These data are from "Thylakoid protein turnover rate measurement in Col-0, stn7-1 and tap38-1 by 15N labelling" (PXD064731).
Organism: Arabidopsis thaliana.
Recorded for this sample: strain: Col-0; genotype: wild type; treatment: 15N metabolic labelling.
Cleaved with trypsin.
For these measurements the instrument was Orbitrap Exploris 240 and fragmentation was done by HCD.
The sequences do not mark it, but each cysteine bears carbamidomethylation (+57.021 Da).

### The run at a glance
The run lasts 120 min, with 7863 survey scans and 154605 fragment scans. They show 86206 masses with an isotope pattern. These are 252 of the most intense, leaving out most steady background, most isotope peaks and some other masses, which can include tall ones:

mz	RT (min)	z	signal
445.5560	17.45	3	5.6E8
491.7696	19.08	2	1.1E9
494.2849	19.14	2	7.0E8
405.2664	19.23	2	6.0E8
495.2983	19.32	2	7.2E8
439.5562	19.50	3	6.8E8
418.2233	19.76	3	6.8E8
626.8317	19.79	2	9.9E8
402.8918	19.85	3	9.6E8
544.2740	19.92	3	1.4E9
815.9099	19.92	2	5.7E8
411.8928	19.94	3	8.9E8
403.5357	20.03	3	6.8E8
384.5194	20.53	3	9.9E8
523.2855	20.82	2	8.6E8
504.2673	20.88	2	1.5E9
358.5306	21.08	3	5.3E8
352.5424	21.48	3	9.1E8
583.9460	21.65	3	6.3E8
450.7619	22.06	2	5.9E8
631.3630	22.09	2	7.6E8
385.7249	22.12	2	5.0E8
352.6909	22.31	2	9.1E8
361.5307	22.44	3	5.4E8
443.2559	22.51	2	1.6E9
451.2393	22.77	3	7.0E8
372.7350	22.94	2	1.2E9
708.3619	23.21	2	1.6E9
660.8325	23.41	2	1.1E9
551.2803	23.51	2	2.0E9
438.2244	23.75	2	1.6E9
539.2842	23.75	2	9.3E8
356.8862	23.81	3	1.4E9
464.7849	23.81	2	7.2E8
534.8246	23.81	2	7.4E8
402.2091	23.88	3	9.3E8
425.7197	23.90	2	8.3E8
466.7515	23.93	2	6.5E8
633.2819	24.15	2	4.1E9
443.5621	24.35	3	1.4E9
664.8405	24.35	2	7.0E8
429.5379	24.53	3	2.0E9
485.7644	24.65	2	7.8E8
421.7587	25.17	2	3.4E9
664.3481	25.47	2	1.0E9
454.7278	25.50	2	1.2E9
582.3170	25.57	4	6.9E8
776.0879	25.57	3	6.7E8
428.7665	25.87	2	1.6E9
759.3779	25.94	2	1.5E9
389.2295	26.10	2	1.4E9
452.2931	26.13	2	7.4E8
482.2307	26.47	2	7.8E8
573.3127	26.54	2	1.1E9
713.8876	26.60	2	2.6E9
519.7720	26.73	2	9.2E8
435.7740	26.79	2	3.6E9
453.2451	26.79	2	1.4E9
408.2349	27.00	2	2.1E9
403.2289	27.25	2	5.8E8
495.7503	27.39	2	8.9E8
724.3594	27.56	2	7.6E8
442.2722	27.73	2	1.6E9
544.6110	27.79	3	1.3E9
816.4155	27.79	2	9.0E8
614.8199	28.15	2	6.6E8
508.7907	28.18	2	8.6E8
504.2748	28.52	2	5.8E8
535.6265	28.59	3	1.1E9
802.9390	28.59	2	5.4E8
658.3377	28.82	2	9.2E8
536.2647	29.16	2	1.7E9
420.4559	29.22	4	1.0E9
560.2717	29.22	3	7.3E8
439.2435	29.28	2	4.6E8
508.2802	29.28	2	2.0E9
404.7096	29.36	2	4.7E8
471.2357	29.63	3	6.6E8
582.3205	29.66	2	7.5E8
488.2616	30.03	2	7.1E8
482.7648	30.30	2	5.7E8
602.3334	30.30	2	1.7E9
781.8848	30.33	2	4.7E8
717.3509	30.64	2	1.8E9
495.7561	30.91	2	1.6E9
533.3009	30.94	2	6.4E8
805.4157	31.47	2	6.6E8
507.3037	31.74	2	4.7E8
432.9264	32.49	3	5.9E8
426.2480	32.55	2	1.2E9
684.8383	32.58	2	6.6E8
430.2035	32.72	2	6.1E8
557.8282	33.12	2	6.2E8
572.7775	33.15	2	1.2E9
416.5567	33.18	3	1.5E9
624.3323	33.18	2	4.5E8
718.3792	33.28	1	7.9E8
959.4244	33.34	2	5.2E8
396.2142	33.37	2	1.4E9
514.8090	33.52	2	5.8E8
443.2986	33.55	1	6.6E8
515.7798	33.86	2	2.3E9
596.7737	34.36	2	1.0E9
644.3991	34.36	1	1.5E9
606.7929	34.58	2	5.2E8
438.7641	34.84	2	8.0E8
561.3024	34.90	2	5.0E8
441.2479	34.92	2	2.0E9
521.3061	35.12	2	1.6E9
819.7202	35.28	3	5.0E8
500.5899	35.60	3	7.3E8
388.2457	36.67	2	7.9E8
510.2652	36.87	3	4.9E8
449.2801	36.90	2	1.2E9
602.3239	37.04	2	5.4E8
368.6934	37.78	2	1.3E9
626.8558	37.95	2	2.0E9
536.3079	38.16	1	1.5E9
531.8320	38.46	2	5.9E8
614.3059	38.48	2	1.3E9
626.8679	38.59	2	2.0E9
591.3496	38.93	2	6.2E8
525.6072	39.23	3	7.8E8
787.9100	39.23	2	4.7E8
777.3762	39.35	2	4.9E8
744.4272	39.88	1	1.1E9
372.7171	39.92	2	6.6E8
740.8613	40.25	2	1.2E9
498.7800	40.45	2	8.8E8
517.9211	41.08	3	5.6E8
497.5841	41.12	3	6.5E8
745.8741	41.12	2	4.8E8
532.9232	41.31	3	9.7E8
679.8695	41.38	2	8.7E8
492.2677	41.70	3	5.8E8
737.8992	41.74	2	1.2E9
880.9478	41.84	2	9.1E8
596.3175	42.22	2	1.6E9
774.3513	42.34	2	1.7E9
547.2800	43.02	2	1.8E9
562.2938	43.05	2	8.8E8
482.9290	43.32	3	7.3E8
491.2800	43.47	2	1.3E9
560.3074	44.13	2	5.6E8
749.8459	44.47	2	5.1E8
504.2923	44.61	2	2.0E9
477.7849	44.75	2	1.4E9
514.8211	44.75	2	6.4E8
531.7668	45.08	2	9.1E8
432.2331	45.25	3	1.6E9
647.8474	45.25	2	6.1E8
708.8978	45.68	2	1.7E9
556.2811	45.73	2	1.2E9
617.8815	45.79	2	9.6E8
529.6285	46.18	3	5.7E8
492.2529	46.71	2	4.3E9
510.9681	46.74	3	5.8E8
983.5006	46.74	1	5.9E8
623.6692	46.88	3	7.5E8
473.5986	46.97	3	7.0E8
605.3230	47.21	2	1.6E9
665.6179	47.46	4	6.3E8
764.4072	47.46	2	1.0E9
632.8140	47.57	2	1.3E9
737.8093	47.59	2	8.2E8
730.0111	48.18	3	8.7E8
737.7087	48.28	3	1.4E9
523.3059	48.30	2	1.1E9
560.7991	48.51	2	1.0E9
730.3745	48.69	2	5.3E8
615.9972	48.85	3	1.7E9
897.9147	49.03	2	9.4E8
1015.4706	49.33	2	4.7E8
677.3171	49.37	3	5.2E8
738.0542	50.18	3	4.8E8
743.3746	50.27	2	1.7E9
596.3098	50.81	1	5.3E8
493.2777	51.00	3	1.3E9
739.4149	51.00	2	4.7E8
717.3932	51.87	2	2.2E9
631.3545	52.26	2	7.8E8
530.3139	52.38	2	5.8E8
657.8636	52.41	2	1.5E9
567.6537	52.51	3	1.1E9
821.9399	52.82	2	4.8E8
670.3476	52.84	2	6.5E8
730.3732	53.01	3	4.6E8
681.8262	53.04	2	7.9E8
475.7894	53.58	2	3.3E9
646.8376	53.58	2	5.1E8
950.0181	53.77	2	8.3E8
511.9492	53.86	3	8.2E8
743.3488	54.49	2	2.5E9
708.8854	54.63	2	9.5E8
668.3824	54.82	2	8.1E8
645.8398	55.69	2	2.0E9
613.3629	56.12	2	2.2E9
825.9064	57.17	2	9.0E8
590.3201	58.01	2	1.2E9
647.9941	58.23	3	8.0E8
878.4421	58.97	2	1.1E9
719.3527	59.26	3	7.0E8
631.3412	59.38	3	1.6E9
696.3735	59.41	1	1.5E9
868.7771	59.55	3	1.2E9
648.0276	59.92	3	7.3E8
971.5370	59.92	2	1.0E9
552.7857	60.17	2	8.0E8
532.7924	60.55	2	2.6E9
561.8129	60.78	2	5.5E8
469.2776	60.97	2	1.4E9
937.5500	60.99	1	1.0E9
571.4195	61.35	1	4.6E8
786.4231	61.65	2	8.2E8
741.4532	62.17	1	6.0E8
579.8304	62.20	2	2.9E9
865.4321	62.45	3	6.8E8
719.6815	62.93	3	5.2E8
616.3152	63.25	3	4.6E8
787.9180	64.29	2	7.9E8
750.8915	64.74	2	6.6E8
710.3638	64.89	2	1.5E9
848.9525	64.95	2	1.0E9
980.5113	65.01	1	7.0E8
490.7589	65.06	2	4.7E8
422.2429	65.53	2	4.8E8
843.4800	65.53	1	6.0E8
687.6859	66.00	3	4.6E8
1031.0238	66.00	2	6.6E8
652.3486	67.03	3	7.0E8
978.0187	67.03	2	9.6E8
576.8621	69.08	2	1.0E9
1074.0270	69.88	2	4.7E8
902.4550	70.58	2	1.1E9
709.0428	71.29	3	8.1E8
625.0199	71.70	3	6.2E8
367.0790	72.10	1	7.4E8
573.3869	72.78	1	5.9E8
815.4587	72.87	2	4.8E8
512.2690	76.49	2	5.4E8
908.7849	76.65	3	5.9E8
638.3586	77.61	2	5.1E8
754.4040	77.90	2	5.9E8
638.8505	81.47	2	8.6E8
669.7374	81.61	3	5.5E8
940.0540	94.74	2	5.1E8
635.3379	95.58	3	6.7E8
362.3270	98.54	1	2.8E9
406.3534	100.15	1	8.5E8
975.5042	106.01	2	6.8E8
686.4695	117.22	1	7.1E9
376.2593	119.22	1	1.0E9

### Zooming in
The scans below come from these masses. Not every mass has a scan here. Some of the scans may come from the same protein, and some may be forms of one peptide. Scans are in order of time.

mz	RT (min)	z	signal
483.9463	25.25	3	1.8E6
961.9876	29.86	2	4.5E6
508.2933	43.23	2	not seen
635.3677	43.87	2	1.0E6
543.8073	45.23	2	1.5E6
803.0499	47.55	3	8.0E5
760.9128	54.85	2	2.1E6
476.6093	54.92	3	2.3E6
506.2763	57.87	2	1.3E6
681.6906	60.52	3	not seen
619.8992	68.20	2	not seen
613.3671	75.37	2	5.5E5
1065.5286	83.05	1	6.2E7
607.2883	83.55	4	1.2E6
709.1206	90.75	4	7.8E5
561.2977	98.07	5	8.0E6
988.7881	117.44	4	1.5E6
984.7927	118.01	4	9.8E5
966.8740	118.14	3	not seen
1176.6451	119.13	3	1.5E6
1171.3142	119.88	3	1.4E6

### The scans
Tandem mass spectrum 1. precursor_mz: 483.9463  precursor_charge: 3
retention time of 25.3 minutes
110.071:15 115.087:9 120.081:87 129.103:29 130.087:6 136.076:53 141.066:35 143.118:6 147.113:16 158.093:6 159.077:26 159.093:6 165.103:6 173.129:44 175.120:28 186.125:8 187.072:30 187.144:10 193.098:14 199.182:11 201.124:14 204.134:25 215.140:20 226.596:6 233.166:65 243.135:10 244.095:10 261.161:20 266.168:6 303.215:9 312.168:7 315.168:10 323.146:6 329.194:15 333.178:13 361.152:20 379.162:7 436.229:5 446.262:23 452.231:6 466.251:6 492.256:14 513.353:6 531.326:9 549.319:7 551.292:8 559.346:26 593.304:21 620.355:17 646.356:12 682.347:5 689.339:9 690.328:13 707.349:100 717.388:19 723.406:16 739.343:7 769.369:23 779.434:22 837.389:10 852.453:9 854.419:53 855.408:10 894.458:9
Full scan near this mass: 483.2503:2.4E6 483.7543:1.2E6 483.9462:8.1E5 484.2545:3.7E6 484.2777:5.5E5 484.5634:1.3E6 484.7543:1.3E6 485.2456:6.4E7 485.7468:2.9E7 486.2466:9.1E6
Fragment ions:
175.120	y1
303.215	y2
531.326	y4
266.168	y4++
646.356	y5
717.388	y6
323.146	b3
436.229	b4
549.319	b5
620.355	b6
315.168	y5-NH3++
158.093	a2
110.071	immonium H
Shortlist: {"NAHLIAIADVEKR": 0.90}
Apparently also in the isolation window: IFNTYGPR (2+, m/z 484.25): b2 261.161, y3 329.194, y4 492.256, y5 593.304, y6 707.349, y7 854.419

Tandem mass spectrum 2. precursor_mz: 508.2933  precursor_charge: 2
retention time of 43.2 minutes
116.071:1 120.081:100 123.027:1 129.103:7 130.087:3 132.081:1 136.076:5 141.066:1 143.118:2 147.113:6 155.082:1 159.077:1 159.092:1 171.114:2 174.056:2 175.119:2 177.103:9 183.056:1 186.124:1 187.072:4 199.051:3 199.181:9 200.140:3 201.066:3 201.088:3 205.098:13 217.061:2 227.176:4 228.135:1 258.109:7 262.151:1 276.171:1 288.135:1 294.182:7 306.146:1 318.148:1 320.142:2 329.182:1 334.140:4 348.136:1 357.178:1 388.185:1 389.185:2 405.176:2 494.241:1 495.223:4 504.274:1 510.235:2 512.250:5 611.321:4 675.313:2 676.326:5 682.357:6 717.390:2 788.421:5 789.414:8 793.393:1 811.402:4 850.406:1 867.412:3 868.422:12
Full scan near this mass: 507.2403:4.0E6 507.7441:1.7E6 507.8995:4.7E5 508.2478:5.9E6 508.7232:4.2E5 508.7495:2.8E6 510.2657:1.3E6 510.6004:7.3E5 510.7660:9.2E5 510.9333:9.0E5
Fragment ions:
175.119	y1
262.151	y2
504.274	y4
676.326	y6
789.414	y7
227.176	b2
199.181	a2
Shortlist: {"LLLGDLESR": 0.90}

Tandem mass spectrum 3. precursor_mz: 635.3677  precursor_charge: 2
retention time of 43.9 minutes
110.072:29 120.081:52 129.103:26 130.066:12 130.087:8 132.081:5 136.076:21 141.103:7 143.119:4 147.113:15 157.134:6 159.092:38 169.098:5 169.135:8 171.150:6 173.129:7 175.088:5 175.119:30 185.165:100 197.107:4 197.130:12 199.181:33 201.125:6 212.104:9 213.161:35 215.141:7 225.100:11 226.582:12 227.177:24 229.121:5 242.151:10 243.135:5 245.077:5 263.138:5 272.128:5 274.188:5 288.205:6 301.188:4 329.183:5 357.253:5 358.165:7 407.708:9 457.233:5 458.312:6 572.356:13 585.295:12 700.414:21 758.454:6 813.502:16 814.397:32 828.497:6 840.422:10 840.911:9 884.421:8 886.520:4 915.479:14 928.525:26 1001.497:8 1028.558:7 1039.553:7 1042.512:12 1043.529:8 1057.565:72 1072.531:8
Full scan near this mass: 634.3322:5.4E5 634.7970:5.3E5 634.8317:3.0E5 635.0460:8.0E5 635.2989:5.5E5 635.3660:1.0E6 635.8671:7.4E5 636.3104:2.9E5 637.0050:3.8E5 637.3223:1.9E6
Fragment ions:
175.119	y1
274.188	y2
458.312	y4
572.356	y5
700.414	y6
813.502	y7
928.525	y8
1057.565	y9
213.161	b2
457.233	b4
1039.553	y9-H2O
185.165	a2
358.165	IED internal
Shortlist: {"VIEDLQNALVR": 0.99}

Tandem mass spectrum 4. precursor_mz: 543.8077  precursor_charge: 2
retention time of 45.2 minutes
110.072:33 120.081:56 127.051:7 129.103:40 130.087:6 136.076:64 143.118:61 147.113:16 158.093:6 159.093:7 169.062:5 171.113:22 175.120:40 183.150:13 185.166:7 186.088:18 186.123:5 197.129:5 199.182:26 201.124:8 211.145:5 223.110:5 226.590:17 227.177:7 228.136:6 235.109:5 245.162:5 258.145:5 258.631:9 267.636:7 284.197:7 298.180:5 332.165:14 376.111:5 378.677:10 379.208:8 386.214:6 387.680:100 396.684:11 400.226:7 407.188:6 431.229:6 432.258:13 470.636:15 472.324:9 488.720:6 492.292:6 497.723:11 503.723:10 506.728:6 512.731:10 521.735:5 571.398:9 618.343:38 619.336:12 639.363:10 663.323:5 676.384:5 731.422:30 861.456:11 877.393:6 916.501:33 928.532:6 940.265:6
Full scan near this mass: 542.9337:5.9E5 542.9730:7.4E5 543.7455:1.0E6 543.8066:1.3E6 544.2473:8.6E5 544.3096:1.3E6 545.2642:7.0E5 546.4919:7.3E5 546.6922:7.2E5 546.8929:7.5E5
Fragment ions:
175.120	y1
432.258	y4
618.343	y5
731.422	y6
916.501	y8
171.113	b2
228.136	b3
158.093	y1-NH3
143.118	a2
258.145	SAV internal
159.093	immonium W
Shortlist: {"GIGQIWSAVR": 0.99}

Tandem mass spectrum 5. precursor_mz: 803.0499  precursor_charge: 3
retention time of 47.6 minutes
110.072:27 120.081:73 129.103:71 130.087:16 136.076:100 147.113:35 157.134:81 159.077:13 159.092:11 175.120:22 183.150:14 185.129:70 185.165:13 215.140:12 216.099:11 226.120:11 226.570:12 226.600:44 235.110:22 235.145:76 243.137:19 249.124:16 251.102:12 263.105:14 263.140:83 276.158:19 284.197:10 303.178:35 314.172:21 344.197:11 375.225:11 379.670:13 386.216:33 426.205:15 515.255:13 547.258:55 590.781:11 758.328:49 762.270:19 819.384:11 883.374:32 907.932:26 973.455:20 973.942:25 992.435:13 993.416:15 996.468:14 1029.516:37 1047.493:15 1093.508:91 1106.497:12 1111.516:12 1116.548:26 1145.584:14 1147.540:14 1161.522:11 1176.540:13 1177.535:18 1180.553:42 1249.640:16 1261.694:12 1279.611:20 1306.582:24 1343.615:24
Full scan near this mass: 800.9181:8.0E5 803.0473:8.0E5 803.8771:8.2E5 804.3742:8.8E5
Fragment ions:
147.113	y1
276.158	y2
375.225	y3
1161.522	y10
907.932	y16++
973.455	y17++
1111.516	y19++
185.129	b2
314.172	b3
129.103	y1-H2O
130.087	y1-NH3
157.134	a2
120.081	immonium F
136.076	immonium Y
Shortlist: {"LAEFMGYGFTKEEEEGNVVEK via the M+1 peak": 0.90}

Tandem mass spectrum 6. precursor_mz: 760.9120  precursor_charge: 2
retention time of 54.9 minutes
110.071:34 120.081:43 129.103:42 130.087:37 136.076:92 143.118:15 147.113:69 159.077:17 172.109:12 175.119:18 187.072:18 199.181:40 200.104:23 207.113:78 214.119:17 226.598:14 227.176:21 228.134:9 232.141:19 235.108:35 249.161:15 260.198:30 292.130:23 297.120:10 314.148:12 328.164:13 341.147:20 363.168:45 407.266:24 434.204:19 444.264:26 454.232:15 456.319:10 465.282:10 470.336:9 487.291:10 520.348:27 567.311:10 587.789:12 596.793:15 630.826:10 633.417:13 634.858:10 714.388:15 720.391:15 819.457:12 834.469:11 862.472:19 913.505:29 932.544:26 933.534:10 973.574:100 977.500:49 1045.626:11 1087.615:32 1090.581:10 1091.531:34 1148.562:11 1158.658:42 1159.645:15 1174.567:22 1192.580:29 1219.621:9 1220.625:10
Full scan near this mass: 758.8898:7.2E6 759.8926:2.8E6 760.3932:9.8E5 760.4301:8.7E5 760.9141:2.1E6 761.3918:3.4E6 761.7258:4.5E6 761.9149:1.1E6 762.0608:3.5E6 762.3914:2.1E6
Fragment ions:
147.113	y1
260.198	y2
407.266	y3
520.348	y4
973.574	y8
487.291	y8++
1087.615	y9
1158.658	y10
235.108	b2
363.168	b3
434.204	b4
129.103	y1-H2O
130.087	y1-NH3
634.858	y11-H2O++
207.113	a2
172.109	QA-CO internal
199.181	IL-CO internal
200.104	QA internal
227.176	IL internal
292.130	YQ internal
314.148	QAN internal
341.147	PDQ internal
454.232	PDQI internal
567.311	PDQIL internal
714.388	PDQILF internal
120.081	immonium F
136.076	immonium Y
Shortlist: {"AYQANPDQILFLK": 0.99}
Apparently also in the isolation window: VNNFILVTSLGTNK (2+, m/z 760.43): b2 214.119, b3 328.164, y7 720.391, y8 819.457, y9 932.544, y10 1045.626

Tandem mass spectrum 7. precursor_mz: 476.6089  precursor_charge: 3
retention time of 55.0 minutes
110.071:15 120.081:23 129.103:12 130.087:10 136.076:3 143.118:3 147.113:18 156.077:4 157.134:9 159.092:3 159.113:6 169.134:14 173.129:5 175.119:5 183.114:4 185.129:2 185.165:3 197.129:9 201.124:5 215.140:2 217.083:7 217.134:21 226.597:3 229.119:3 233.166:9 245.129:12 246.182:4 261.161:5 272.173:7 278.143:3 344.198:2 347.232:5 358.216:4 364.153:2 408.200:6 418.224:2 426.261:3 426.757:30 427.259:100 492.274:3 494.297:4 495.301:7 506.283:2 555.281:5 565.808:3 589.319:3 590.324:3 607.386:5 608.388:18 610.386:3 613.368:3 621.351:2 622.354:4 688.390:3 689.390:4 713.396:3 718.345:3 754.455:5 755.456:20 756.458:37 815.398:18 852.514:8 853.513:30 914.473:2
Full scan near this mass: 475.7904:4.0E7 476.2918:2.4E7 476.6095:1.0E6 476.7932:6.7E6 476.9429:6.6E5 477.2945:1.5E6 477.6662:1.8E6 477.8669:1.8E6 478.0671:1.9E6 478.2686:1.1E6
Fragment ions: nothing assigned
Shortlist: no reliable match
Several fragments fit a peptide of similar m/z: VPFLFTVK (2+, m/z 475.79): y1 147.113, b2 197.129, y2 246.182, b3 344.198, y3 347.232, y4 494.297, y5 607.386, y6 754.455

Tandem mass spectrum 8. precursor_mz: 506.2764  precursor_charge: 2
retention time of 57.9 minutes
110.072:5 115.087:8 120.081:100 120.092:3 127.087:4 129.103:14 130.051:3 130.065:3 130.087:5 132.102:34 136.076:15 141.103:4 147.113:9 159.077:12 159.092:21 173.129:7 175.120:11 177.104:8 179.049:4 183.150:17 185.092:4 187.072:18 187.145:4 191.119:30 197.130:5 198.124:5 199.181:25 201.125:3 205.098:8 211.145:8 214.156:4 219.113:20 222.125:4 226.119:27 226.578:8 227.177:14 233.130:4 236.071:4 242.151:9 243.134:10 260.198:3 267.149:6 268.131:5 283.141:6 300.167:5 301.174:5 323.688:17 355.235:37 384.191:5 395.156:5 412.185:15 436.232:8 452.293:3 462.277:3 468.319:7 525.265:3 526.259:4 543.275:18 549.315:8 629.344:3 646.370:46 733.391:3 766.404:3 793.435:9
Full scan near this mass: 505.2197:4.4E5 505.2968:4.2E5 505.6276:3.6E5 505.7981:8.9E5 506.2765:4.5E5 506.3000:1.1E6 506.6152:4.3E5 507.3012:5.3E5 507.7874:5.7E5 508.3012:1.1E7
Fragment ions:
175.120	y1
436.232	y3
549.315	y4
646.370	y5
323.688	y5++
793.435	y6
219.113	b2
629.344	y5-NH3
191.119	a2
120.081	immonium F
Shortlist: {"AFFPIFNR": 0.98}

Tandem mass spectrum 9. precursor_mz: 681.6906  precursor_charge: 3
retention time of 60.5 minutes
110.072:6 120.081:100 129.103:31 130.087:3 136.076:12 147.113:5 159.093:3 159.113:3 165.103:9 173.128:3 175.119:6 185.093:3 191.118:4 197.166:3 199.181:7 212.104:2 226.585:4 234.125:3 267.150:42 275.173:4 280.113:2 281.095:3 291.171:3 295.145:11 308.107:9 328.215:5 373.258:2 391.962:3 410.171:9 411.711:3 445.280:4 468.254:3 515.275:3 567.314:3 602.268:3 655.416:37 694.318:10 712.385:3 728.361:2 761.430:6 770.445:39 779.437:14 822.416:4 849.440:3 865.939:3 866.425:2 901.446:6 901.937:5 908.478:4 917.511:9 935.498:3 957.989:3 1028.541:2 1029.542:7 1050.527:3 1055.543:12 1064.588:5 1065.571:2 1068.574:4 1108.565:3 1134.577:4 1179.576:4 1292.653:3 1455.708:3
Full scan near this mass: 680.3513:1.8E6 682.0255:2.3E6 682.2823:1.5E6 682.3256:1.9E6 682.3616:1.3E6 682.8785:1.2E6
Fragment ions:
175.119	y1
694.318	y5
822.416	y6
411.711	y6++
935.498	y7
468.254	y7++
1050.527	y8
1179.576	y9
1292.653	y10
1455.708	y11
728.361	y11++
901.446	y14++
957.989	y15++
1108.565	b9
120.081	immonium F
136.076	immonium Y
Shortlist: {"KLAFQYLEDLKNEFER": 0.99}

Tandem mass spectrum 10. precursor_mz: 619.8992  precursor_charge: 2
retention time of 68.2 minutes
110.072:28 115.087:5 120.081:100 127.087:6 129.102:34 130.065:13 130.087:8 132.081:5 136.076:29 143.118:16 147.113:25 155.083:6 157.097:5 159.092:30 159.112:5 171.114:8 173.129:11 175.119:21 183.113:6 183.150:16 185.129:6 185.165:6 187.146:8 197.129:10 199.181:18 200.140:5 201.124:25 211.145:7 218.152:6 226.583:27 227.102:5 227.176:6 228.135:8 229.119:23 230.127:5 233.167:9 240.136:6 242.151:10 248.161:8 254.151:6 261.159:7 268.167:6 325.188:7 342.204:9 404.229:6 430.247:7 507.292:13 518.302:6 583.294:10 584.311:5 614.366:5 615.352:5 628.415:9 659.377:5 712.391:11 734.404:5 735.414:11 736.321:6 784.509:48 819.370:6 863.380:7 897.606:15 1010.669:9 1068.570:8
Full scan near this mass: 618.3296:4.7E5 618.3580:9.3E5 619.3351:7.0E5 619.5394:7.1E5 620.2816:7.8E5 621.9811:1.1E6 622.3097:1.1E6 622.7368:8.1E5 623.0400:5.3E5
Fragment ions:
175.119	y1
628.415	y5
784.509	y7
1010.669	y9
229.119	b2
342.204	b3
201.124	a2
Shortlist: {"EVLIGVLQIVR": 0.98}

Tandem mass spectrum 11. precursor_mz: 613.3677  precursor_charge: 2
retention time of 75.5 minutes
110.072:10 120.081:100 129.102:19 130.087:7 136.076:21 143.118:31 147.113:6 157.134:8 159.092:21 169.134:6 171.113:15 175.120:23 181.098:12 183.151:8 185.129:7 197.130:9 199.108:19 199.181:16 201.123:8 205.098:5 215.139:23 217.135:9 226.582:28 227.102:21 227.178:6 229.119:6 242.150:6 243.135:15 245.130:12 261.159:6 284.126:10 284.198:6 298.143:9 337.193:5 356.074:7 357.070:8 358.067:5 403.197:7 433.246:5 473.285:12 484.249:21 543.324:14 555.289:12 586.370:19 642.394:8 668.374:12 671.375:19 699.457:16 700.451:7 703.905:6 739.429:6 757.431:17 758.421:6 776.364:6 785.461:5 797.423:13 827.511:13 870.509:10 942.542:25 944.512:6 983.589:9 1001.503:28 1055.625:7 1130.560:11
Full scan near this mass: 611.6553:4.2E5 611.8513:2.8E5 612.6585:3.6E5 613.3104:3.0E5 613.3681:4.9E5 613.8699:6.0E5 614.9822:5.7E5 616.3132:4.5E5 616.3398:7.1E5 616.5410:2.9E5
Fragment ions:
175.120	y1
473.285	y4
586.370	y5
699.457	y6
827.511	y7
942.542	y8
1055.625	y9
171.113	b2
284.198	b3
143.118	a2
Shortlist: {"GLLDQLLLNAR": 0.99}

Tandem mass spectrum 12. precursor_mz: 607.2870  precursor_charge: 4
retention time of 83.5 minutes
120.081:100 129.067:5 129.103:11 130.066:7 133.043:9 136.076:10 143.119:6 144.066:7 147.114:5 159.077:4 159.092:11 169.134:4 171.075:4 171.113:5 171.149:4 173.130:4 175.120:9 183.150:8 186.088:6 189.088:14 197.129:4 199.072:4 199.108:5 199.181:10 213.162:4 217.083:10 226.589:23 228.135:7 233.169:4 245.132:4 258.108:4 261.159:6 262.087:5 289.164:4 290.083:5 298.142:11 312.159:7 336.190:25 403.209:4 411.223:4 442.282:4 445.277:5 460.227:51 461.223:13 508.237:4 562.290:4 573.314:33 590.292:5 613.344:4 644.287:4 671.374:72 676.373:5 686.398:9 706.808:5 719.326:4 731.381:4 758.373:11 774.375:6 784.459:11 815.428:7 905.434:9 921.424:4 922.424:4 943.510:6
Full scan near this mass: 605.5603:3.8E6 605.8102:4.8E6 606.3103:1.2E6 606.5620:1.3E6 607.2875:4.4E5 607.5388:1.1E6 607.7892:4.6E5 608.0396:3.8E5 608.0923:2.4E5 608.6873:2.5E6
Fragment ions: nothing assigned
Shortlist: none found

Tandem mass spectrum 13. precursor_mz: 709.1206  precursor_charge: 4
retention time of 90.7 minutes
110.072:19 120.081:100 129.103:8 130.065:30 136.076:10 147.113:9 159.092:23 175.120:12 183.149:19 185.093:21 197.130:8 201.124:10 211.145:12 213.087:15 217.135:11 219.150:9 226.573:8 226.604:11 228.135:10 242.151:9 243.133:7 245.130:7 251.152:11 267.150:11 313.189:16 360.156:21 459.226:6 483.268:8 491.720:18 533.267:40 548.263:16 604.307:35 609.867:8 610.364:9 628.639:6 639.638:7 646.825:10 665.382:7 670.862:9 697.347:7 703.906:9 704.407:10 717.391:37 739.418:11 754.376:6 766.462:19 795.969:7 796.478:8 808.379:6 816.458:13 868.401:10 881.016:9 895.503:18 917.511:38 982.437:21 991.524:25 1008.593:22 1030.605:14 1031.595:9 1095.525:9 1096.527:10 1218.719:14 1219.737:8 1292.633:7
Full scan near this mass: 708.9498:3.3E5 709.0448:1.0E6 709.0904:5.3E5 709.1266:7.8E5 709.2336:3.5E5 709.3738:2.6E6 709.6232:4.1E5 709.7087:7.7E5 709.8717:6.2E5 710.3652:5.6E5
Fragment ions:
147.113	y1
483.268	y4
766.462	y7
895.503	y8
1008.593	y9
1218.719	y11
609.867	y11++
213.087	b2
360.156	b3
459.226	b4
808.379	b13++
129.103	y1-H2O
665.382	y12-NH3++
185.093	a2
110.072	immonium H
120.081	immonium F
136.076	immonium Y
159.092	immonium W
610.364	y11++ iso1
Shortlist: {"DPFVEYGGHWWLQPLLEGLLHAQK": 0.90}
Apparently also in the isolation window: HLSDPFGNNLLTVIAGTAER (3+, m/z 709.04): y1 175.120, b2 251.152, y5 533.267, y6 604.307, y7 717.391, y8 816.458, b8 868.401, y9 917.511, b9 982.437, b10 1095.525

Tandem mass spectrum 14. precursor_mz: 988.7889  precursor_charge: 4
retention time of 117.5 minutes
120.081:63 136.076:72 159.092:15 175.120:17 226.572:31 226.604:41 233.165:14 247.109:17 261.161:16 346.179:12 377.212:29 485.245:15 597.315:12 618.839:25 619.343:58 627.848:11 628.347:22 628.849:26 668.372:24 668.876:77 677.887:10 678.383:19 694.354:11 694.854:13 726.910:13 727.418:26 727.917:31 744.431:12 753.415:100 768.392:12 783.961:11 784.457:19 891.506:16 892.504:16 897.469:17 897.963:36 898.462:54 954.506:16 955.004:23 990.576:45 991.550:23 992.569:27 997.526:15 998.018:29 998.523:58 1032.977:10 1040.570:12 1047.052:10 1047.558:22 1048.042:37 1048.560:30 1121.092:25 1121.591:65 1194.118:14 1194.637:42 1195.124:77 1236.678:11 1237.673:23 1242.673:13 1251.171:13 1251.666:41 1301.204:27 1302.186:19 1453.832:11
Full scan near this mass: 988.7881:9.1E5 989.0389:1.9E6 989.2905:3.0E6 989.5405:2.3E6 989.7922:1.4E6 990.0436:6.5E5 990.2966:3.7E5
Fragment ions:
175.120	y1
753.415	y7
377.212	y7++
897.469	y16++
997.526	y18++
1047.052	y19++
1194.118	y21++
744.431	b6
891.506	b7
990.576	b8
627.848	b10++
726.910	b12++
485.245	b4-H2O
727.418	b6-NH3
1236.678	b10-H2O
1237.673	b10-NH3
618.839	b10-H2O++
619.343	b10-NH3++
668.372	b11-H2O++
668.876	b11-NH3++
120.081	immonium F
136.076	immonium Y
892.504	b7 iso1
1047.558	y19++ iso1
Shortlist: {"(fo)-M(ox)LTLKLFVYTVVIFFVSLFIFGFLSNDPGRNPGR": 0.35, "other": 0.65}

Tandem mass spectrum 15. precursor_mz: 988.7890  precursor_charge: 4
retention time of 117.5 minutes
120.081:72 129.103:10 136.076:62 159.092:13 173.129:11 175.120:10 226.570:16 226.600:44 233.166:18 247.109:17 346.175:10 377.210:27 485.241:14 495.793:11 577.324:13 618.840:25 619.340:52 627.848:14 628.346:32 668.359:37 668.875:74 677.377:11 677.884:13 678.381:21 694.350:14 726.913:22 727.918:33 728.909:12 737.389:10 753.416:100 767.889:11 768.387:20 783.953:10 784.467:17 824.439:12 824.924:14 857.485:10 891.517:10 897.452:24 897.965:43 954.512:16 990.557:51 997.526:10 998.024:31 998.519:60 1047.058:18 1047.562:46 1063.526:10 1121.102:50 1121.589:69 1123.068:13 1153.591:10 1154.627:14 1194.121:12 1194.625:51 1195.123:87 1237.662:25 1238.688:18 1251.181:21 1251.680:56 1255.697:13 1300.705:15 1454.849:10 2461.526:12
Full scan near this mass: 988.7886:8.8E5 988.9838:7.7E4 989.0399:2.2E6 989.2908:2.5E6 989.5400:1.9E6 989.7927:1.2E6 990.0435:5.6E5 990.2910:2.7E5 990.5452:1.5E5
Fragment ions:
175.120	y1
753.416	y7
377.210	y7++
897.452	y16++
997.526	y18++
1047.058	y19++
1194.121	y21++
891.517	b7
990.557	b8
495.793	b8++
577.324	b9++
627.848	b10++
677.377	b11++
726.913	b12++
485.241	b4-H2O
1237.662	b10-NH3
618.840	b10-H2O++
619.340	b10-NH3++
668.875	b11-NH3++
120.081	immonium F
136.076	immonium Y
677.884	b11++ iso1
678.381	b11++ iso2
Shortlist: {"(fo)-M(ox)LTLKLFVYTVVIFFVSLFIFGFLSNDPGRNPGR": 0.35, "other": 0.65}

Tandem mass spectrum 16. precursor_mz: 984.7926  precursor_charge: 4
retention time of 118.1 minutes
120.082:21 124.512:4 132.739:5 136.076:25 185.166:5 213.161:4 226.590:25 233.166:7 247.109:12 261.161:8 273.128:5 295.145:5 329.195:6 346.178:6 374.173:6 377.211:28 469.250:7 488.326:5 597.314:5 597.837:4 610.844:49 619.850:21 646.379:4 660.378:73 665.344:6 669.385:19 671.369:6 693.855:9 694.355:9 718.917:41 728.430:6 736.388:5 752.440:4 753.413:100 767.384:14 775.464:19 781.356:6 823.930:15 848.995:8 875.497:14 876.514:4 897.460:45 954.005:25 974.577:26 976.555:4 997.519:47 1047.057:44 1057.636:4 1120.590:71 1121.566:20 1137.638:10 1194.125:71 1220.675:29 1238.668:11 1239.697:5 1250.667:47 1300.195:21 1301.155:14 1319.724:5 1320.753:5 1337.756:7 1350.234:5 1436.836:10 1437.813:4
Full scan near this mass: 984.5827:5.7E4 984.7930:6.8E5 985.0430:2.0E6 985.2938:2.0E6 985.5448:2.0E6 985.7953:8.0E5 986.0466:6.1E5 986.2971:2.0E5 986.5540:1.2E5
Fragment ions: nothing assigned
Shortlist: unassigned

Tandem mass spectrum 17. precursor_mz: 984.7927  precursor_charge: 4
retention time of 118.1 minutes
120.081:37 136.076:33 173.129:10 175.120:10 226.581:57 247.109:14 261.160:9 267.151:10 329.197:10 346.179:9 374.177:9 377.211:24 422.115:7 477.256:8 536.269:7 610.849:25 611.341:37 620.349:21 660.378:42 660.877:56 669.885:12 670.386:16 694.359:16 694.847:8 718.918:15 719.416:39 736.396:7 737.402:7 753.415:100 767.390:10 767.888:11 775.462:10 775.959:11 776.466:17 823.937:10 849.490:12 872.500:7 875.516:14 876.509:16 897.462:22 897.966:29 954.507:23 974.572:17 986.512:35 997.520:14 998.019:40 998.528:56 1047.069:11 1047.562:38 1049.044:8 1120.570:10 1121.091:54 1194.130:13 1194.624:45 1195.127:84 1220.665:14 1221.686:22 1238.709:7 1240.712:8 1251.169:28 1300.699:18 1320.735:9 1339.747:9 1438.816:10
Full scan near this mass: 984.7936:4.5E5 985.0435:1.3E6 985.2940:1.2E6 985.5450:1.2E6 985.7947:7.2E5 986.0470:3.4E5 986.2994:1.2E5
Fragment ions:
175.120	y1
329.197	y3
753.415	y7
377.211	y7++
767.390	y14++
823.937	y15++
897.462	y16++
997.520	y18++
1047.069	y19++
1120.570	y20++
1194.130	y21++
374.177	b3
875.516	b7
974.572	b8
1238.709	b10
718.918	b12++
775.462	b13++
736.396	y7-NH3
1220.665	b10-H2O
1221.686	b10-NH3
610.849	b10-H2O++
611.341	b10-NH3++
1320.735	b11-NH3
660.378	b11-H2O++
660.877	b11-NH3++
346.179	a3
261.160	LF internal
120.081	immonium F
136.076	immonium Y
767.888	y14++ iso1
775.959	b13++ iso1
776.466	b13++ iso2
897.966	y16++ iso1
Shortlist: {"(fo)-MLTLKLFVYTVVIFFVSLFIFGFLSNDPGRNPGR": 0.30, "other": 0.70}

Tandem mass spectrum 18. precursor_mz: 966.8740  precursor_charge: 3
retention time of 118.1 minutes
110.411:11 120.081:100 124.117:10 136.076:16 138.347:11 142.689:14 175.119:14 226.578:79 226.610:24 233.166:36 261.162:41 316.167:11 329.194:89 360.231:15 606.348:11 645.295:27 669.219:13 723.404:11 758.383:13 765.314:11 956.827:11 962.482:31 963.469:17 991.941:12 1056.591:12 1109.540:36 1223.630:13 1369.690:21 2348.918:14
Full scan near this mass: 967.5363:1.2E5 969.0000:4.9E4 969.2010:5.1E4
Fragment ions:
175.119	y1
329.194	y3
645.295	y6
758.383	y7
962.482	y9
1109.540	y10
1369.690	y12
261.162	b2
360.231	b3
723.404	b6
233.166	a2
120.081	immonium F
136.076	immonium Y
Shortlist: {"LFVYTVVIFFVSLFIFGFLSNDPGR via the M+1 peak": 0.90}

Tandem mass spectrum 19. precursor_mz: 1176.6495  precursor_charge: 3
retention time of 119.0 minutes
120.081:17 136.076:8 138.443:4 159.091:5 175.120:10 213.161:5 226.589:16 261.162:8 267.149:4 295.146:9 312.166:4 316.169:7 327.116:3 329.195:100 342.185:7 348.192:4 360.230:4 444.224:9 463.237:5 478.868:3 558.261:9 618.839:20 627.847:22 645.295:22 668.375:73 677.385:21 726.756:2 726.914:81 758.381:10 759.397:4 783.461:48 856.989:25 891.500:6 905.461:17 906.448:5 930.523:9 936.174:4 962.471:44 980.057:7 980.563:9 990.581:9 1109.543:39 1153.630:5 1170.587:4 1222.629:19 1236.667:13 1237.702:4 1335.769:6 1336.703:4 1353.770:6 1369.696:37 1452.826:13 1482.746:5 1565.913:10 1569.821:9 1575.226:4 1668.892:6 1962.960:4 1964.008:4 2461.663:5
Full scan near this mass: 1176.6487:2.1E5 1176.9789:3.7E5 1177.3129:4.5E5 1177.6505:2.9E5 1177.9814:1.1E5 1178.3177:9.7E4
Fragment ions:
175.120	y1
329.195	y3
444.224	y4
558.261	y5
645.295	y6
758.381	y7
905.461	y8
962.471	y9
1109.543	y10
1222.629	y11
1369.696	y12
1482.746	y13
1569.821	y14
1668.892	y15
891.500	b7
990.581	b8
1153.630	b9
627.847	b10++
1353.770	b11
677.385	b11++
1452.826	b12
726.914	b12++
1565.913	b13
783.461	b13++
856.989	b14++
930.523	b15++
980.057	b16++
312.166	y3-NH3
1236.667	b10-H2O
618.839	b10-H2O++
1336.703	b11-NH3
668.375	b11-H2O++
213.161	VI internal
261.162	LF internal
267.149	FF-CO internal
295.146	FF internal
348.192	SLF internal
360.230	LFV internal
120.081	immonium F
136.076	immonium Y
980.563	b16++ iso1
Shortlist: {"(fo)-M(ox)LTLKLFVYTVVIFFVSLFIFGFLSNDPGR": 0.30, "other": 0.70}

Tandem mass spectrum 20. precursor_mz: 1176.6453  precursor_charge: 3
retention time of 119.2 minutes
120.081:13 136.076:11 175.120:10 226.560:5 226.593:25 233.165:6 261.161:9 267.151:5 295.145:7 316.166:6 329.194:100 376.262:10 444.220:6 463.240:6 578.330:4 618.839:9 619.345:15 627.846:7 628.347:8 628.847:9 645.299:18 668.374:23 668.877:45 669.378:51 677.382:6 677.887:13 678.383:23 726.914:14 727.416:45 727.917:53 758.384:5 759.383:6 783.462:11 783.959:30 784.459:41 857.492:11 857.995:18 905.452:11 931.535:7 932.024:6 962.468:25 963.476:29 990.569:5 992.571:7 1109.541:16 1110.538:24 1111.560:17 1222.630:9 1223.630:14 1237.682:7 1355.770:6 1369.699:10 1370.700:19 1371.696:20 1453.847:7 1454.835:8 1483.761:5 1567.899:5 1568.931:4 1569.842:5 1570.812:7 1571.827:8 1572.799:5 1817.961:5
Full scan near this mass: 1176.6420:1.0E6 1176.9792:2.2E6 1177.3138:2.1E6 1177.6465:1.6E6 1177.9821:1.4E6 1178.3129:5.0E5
Fragment ions:
175.120	y1
329.194	y3
444.220	y4
645.299	y6
758.384	y7
905.452	y8
962.468	y9
1109.541	y10
1222.630	y11
1369.699	y12
990.569	b8
627.846	b10++
677.382	b11++
726.914	b12++
783.462	b13++
727.416	b6-NH3
618.839	b10-H2O++
668.374	b11-H2O++
668.877	b11-NH3++
233.165	LF-CO internal
261.161	LF internal
267.151	FF-CO internal
295.145	FF internal
120.081	immonium F
136.076	immonium Y
628.347	b10++ iso1
628.847	b10++ iso2
669.378	b11-NH3++ iso1
963.476	y9 iso1
Shortlist: {"(fo)-M(ox)LTLKLFVYTVVIFFVSLFIFGFLSNDPGR": 0.85, "other": 0.15}

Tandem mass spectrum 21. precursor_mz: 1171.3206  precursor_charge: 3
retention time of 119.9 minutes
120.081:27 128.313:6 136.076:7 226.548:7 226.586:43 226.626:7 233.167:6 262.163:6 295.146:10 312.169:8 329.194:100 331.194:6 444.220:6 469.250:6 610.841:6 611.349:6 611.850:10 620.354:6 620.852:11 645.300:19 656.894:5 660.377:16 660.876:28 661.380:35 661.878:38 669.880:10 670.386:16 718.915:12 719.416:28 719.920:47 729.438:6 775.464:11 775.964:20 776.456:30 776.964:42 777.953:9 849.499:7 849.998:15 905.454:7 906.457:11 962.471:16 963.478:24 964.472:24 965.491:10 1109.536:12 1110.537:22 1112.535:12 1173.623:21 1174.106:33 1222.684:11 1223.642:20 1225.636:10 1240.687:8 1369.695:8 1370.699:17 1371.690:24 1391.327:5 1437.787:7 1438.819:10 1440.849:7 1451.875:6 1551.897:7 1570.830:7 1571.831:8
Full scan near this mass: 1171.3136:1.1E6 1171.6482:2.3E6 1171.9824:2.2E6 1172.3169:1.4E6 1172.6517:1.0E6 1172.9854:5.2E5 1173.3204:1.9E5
Fragment ions:
329.194	y3
444.220	y4
645.300	y6
905.454	y8
962.471	y9
1109.536	y10
1369.695	y12
718.915	b12++
775.464	b13++
312.169	y3-NH3
469.250	b4-H2O
610.841	b10-H2O++
660.377	b11-H2O++
660.876	b11-NH3++
120.081	immonium F
136.076	immonium Y
611.349	b10-H2O++ iso1
661.380	b11-NH3++ iso1
661.878	b11-NH3++ iso2
Shortlist: {"(fo)-MLTLKLFVYTVVIFFVSLFIFGFLSNDPGR": 0.40, "other": 0.60}

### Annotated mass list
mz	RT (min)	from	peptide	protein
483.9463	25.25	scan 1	NAHLIAIADVEKR	CRWN1
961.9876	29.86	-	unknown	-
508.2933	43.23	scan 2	LLLGDLESR	SEC3A (or a close relative)
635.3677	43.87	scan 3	VIEDLQNALVR	At1g16790 (Q6NQG3)
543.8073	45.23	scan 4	GIGQIWSAVR	At1g16790 (Q6NQG3)
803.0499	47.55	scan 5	LAEFMGYGFTKEEEEGNVVEK via the M+1 peak	SOT17
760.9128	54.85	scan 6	AYQANPDQILFLK	SOT17
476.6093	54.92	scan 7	unknown	-
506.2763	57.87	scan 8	AFFPIFNR	SPK1
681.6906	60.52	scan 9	KLAFQYLEDLKNEFER	SEC221
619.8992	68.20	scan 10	EVLIGVLQIVR	SPK1
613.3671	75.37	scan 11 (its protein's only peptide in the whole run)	GLLDQLLLNAR	Nucleoporin (F4JSP7) (rests on one peptide)
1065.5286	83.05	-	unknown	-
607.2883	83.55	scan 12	unknown	-
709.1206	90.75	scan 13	DPFVEYGGHWWLQPLLEGLLHAQK	SOT17
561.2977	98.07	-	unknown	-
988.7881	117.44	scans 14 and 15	(fo)-M(ox)LTLKLFVYTVVIFFVSLFIFGFLSNDPGRNPGR (only a guess)	psbI, if the peptide is right
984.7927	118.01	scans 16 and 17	(fo)-MLTLKLFVYTVVIFFVSLFIFGFLSNDPGRNPGR (only a guess)	psbI, if the peptide is right
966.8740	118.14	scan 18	LFVYTVVIFFVSLFIFGFLSNDPGR via the M+1 peak	psbI
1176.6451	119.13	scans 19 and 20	(fo)-M(ox)LTLKLFVYTVVIFFVSLFIFGFLSNDPGR	psbI
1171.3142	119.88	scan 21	(fo)-MLTLKLFVYTVVIFFVSLFIFGFLSNDPGR (only a guess)	psbI, if the peptide is right

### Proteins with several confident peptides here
- Scans 3 and 4: 2 peptides of At1g16790 (At1g16790, Q6NQG3). These scans cover residues 48-58 and 126-135 of its 144 residues.
- Scans 5, 6 and 13: 3 peptides of Cytosolic sulfotransferase 17 (SOT17, Q9FZ80). These scans cover residues 50-73, 226-238 and 253-273 of its 346 residues.
- Scans 8 and 10: 2 peptides of Guanine nucleotide exchange factor SPIKE 1 (SPK1, Q8SAB7). These scans cover residues 984-994 and 1193-1200 of its 1830 residues.
- Scans 18 and 20: 2 peptides of Photosystem II reaction center protein I (psbI, P62100). These scans cover residues 1-30 of its 36 residues. Scans 14, 15, 17, 19 and 21 may belong here too.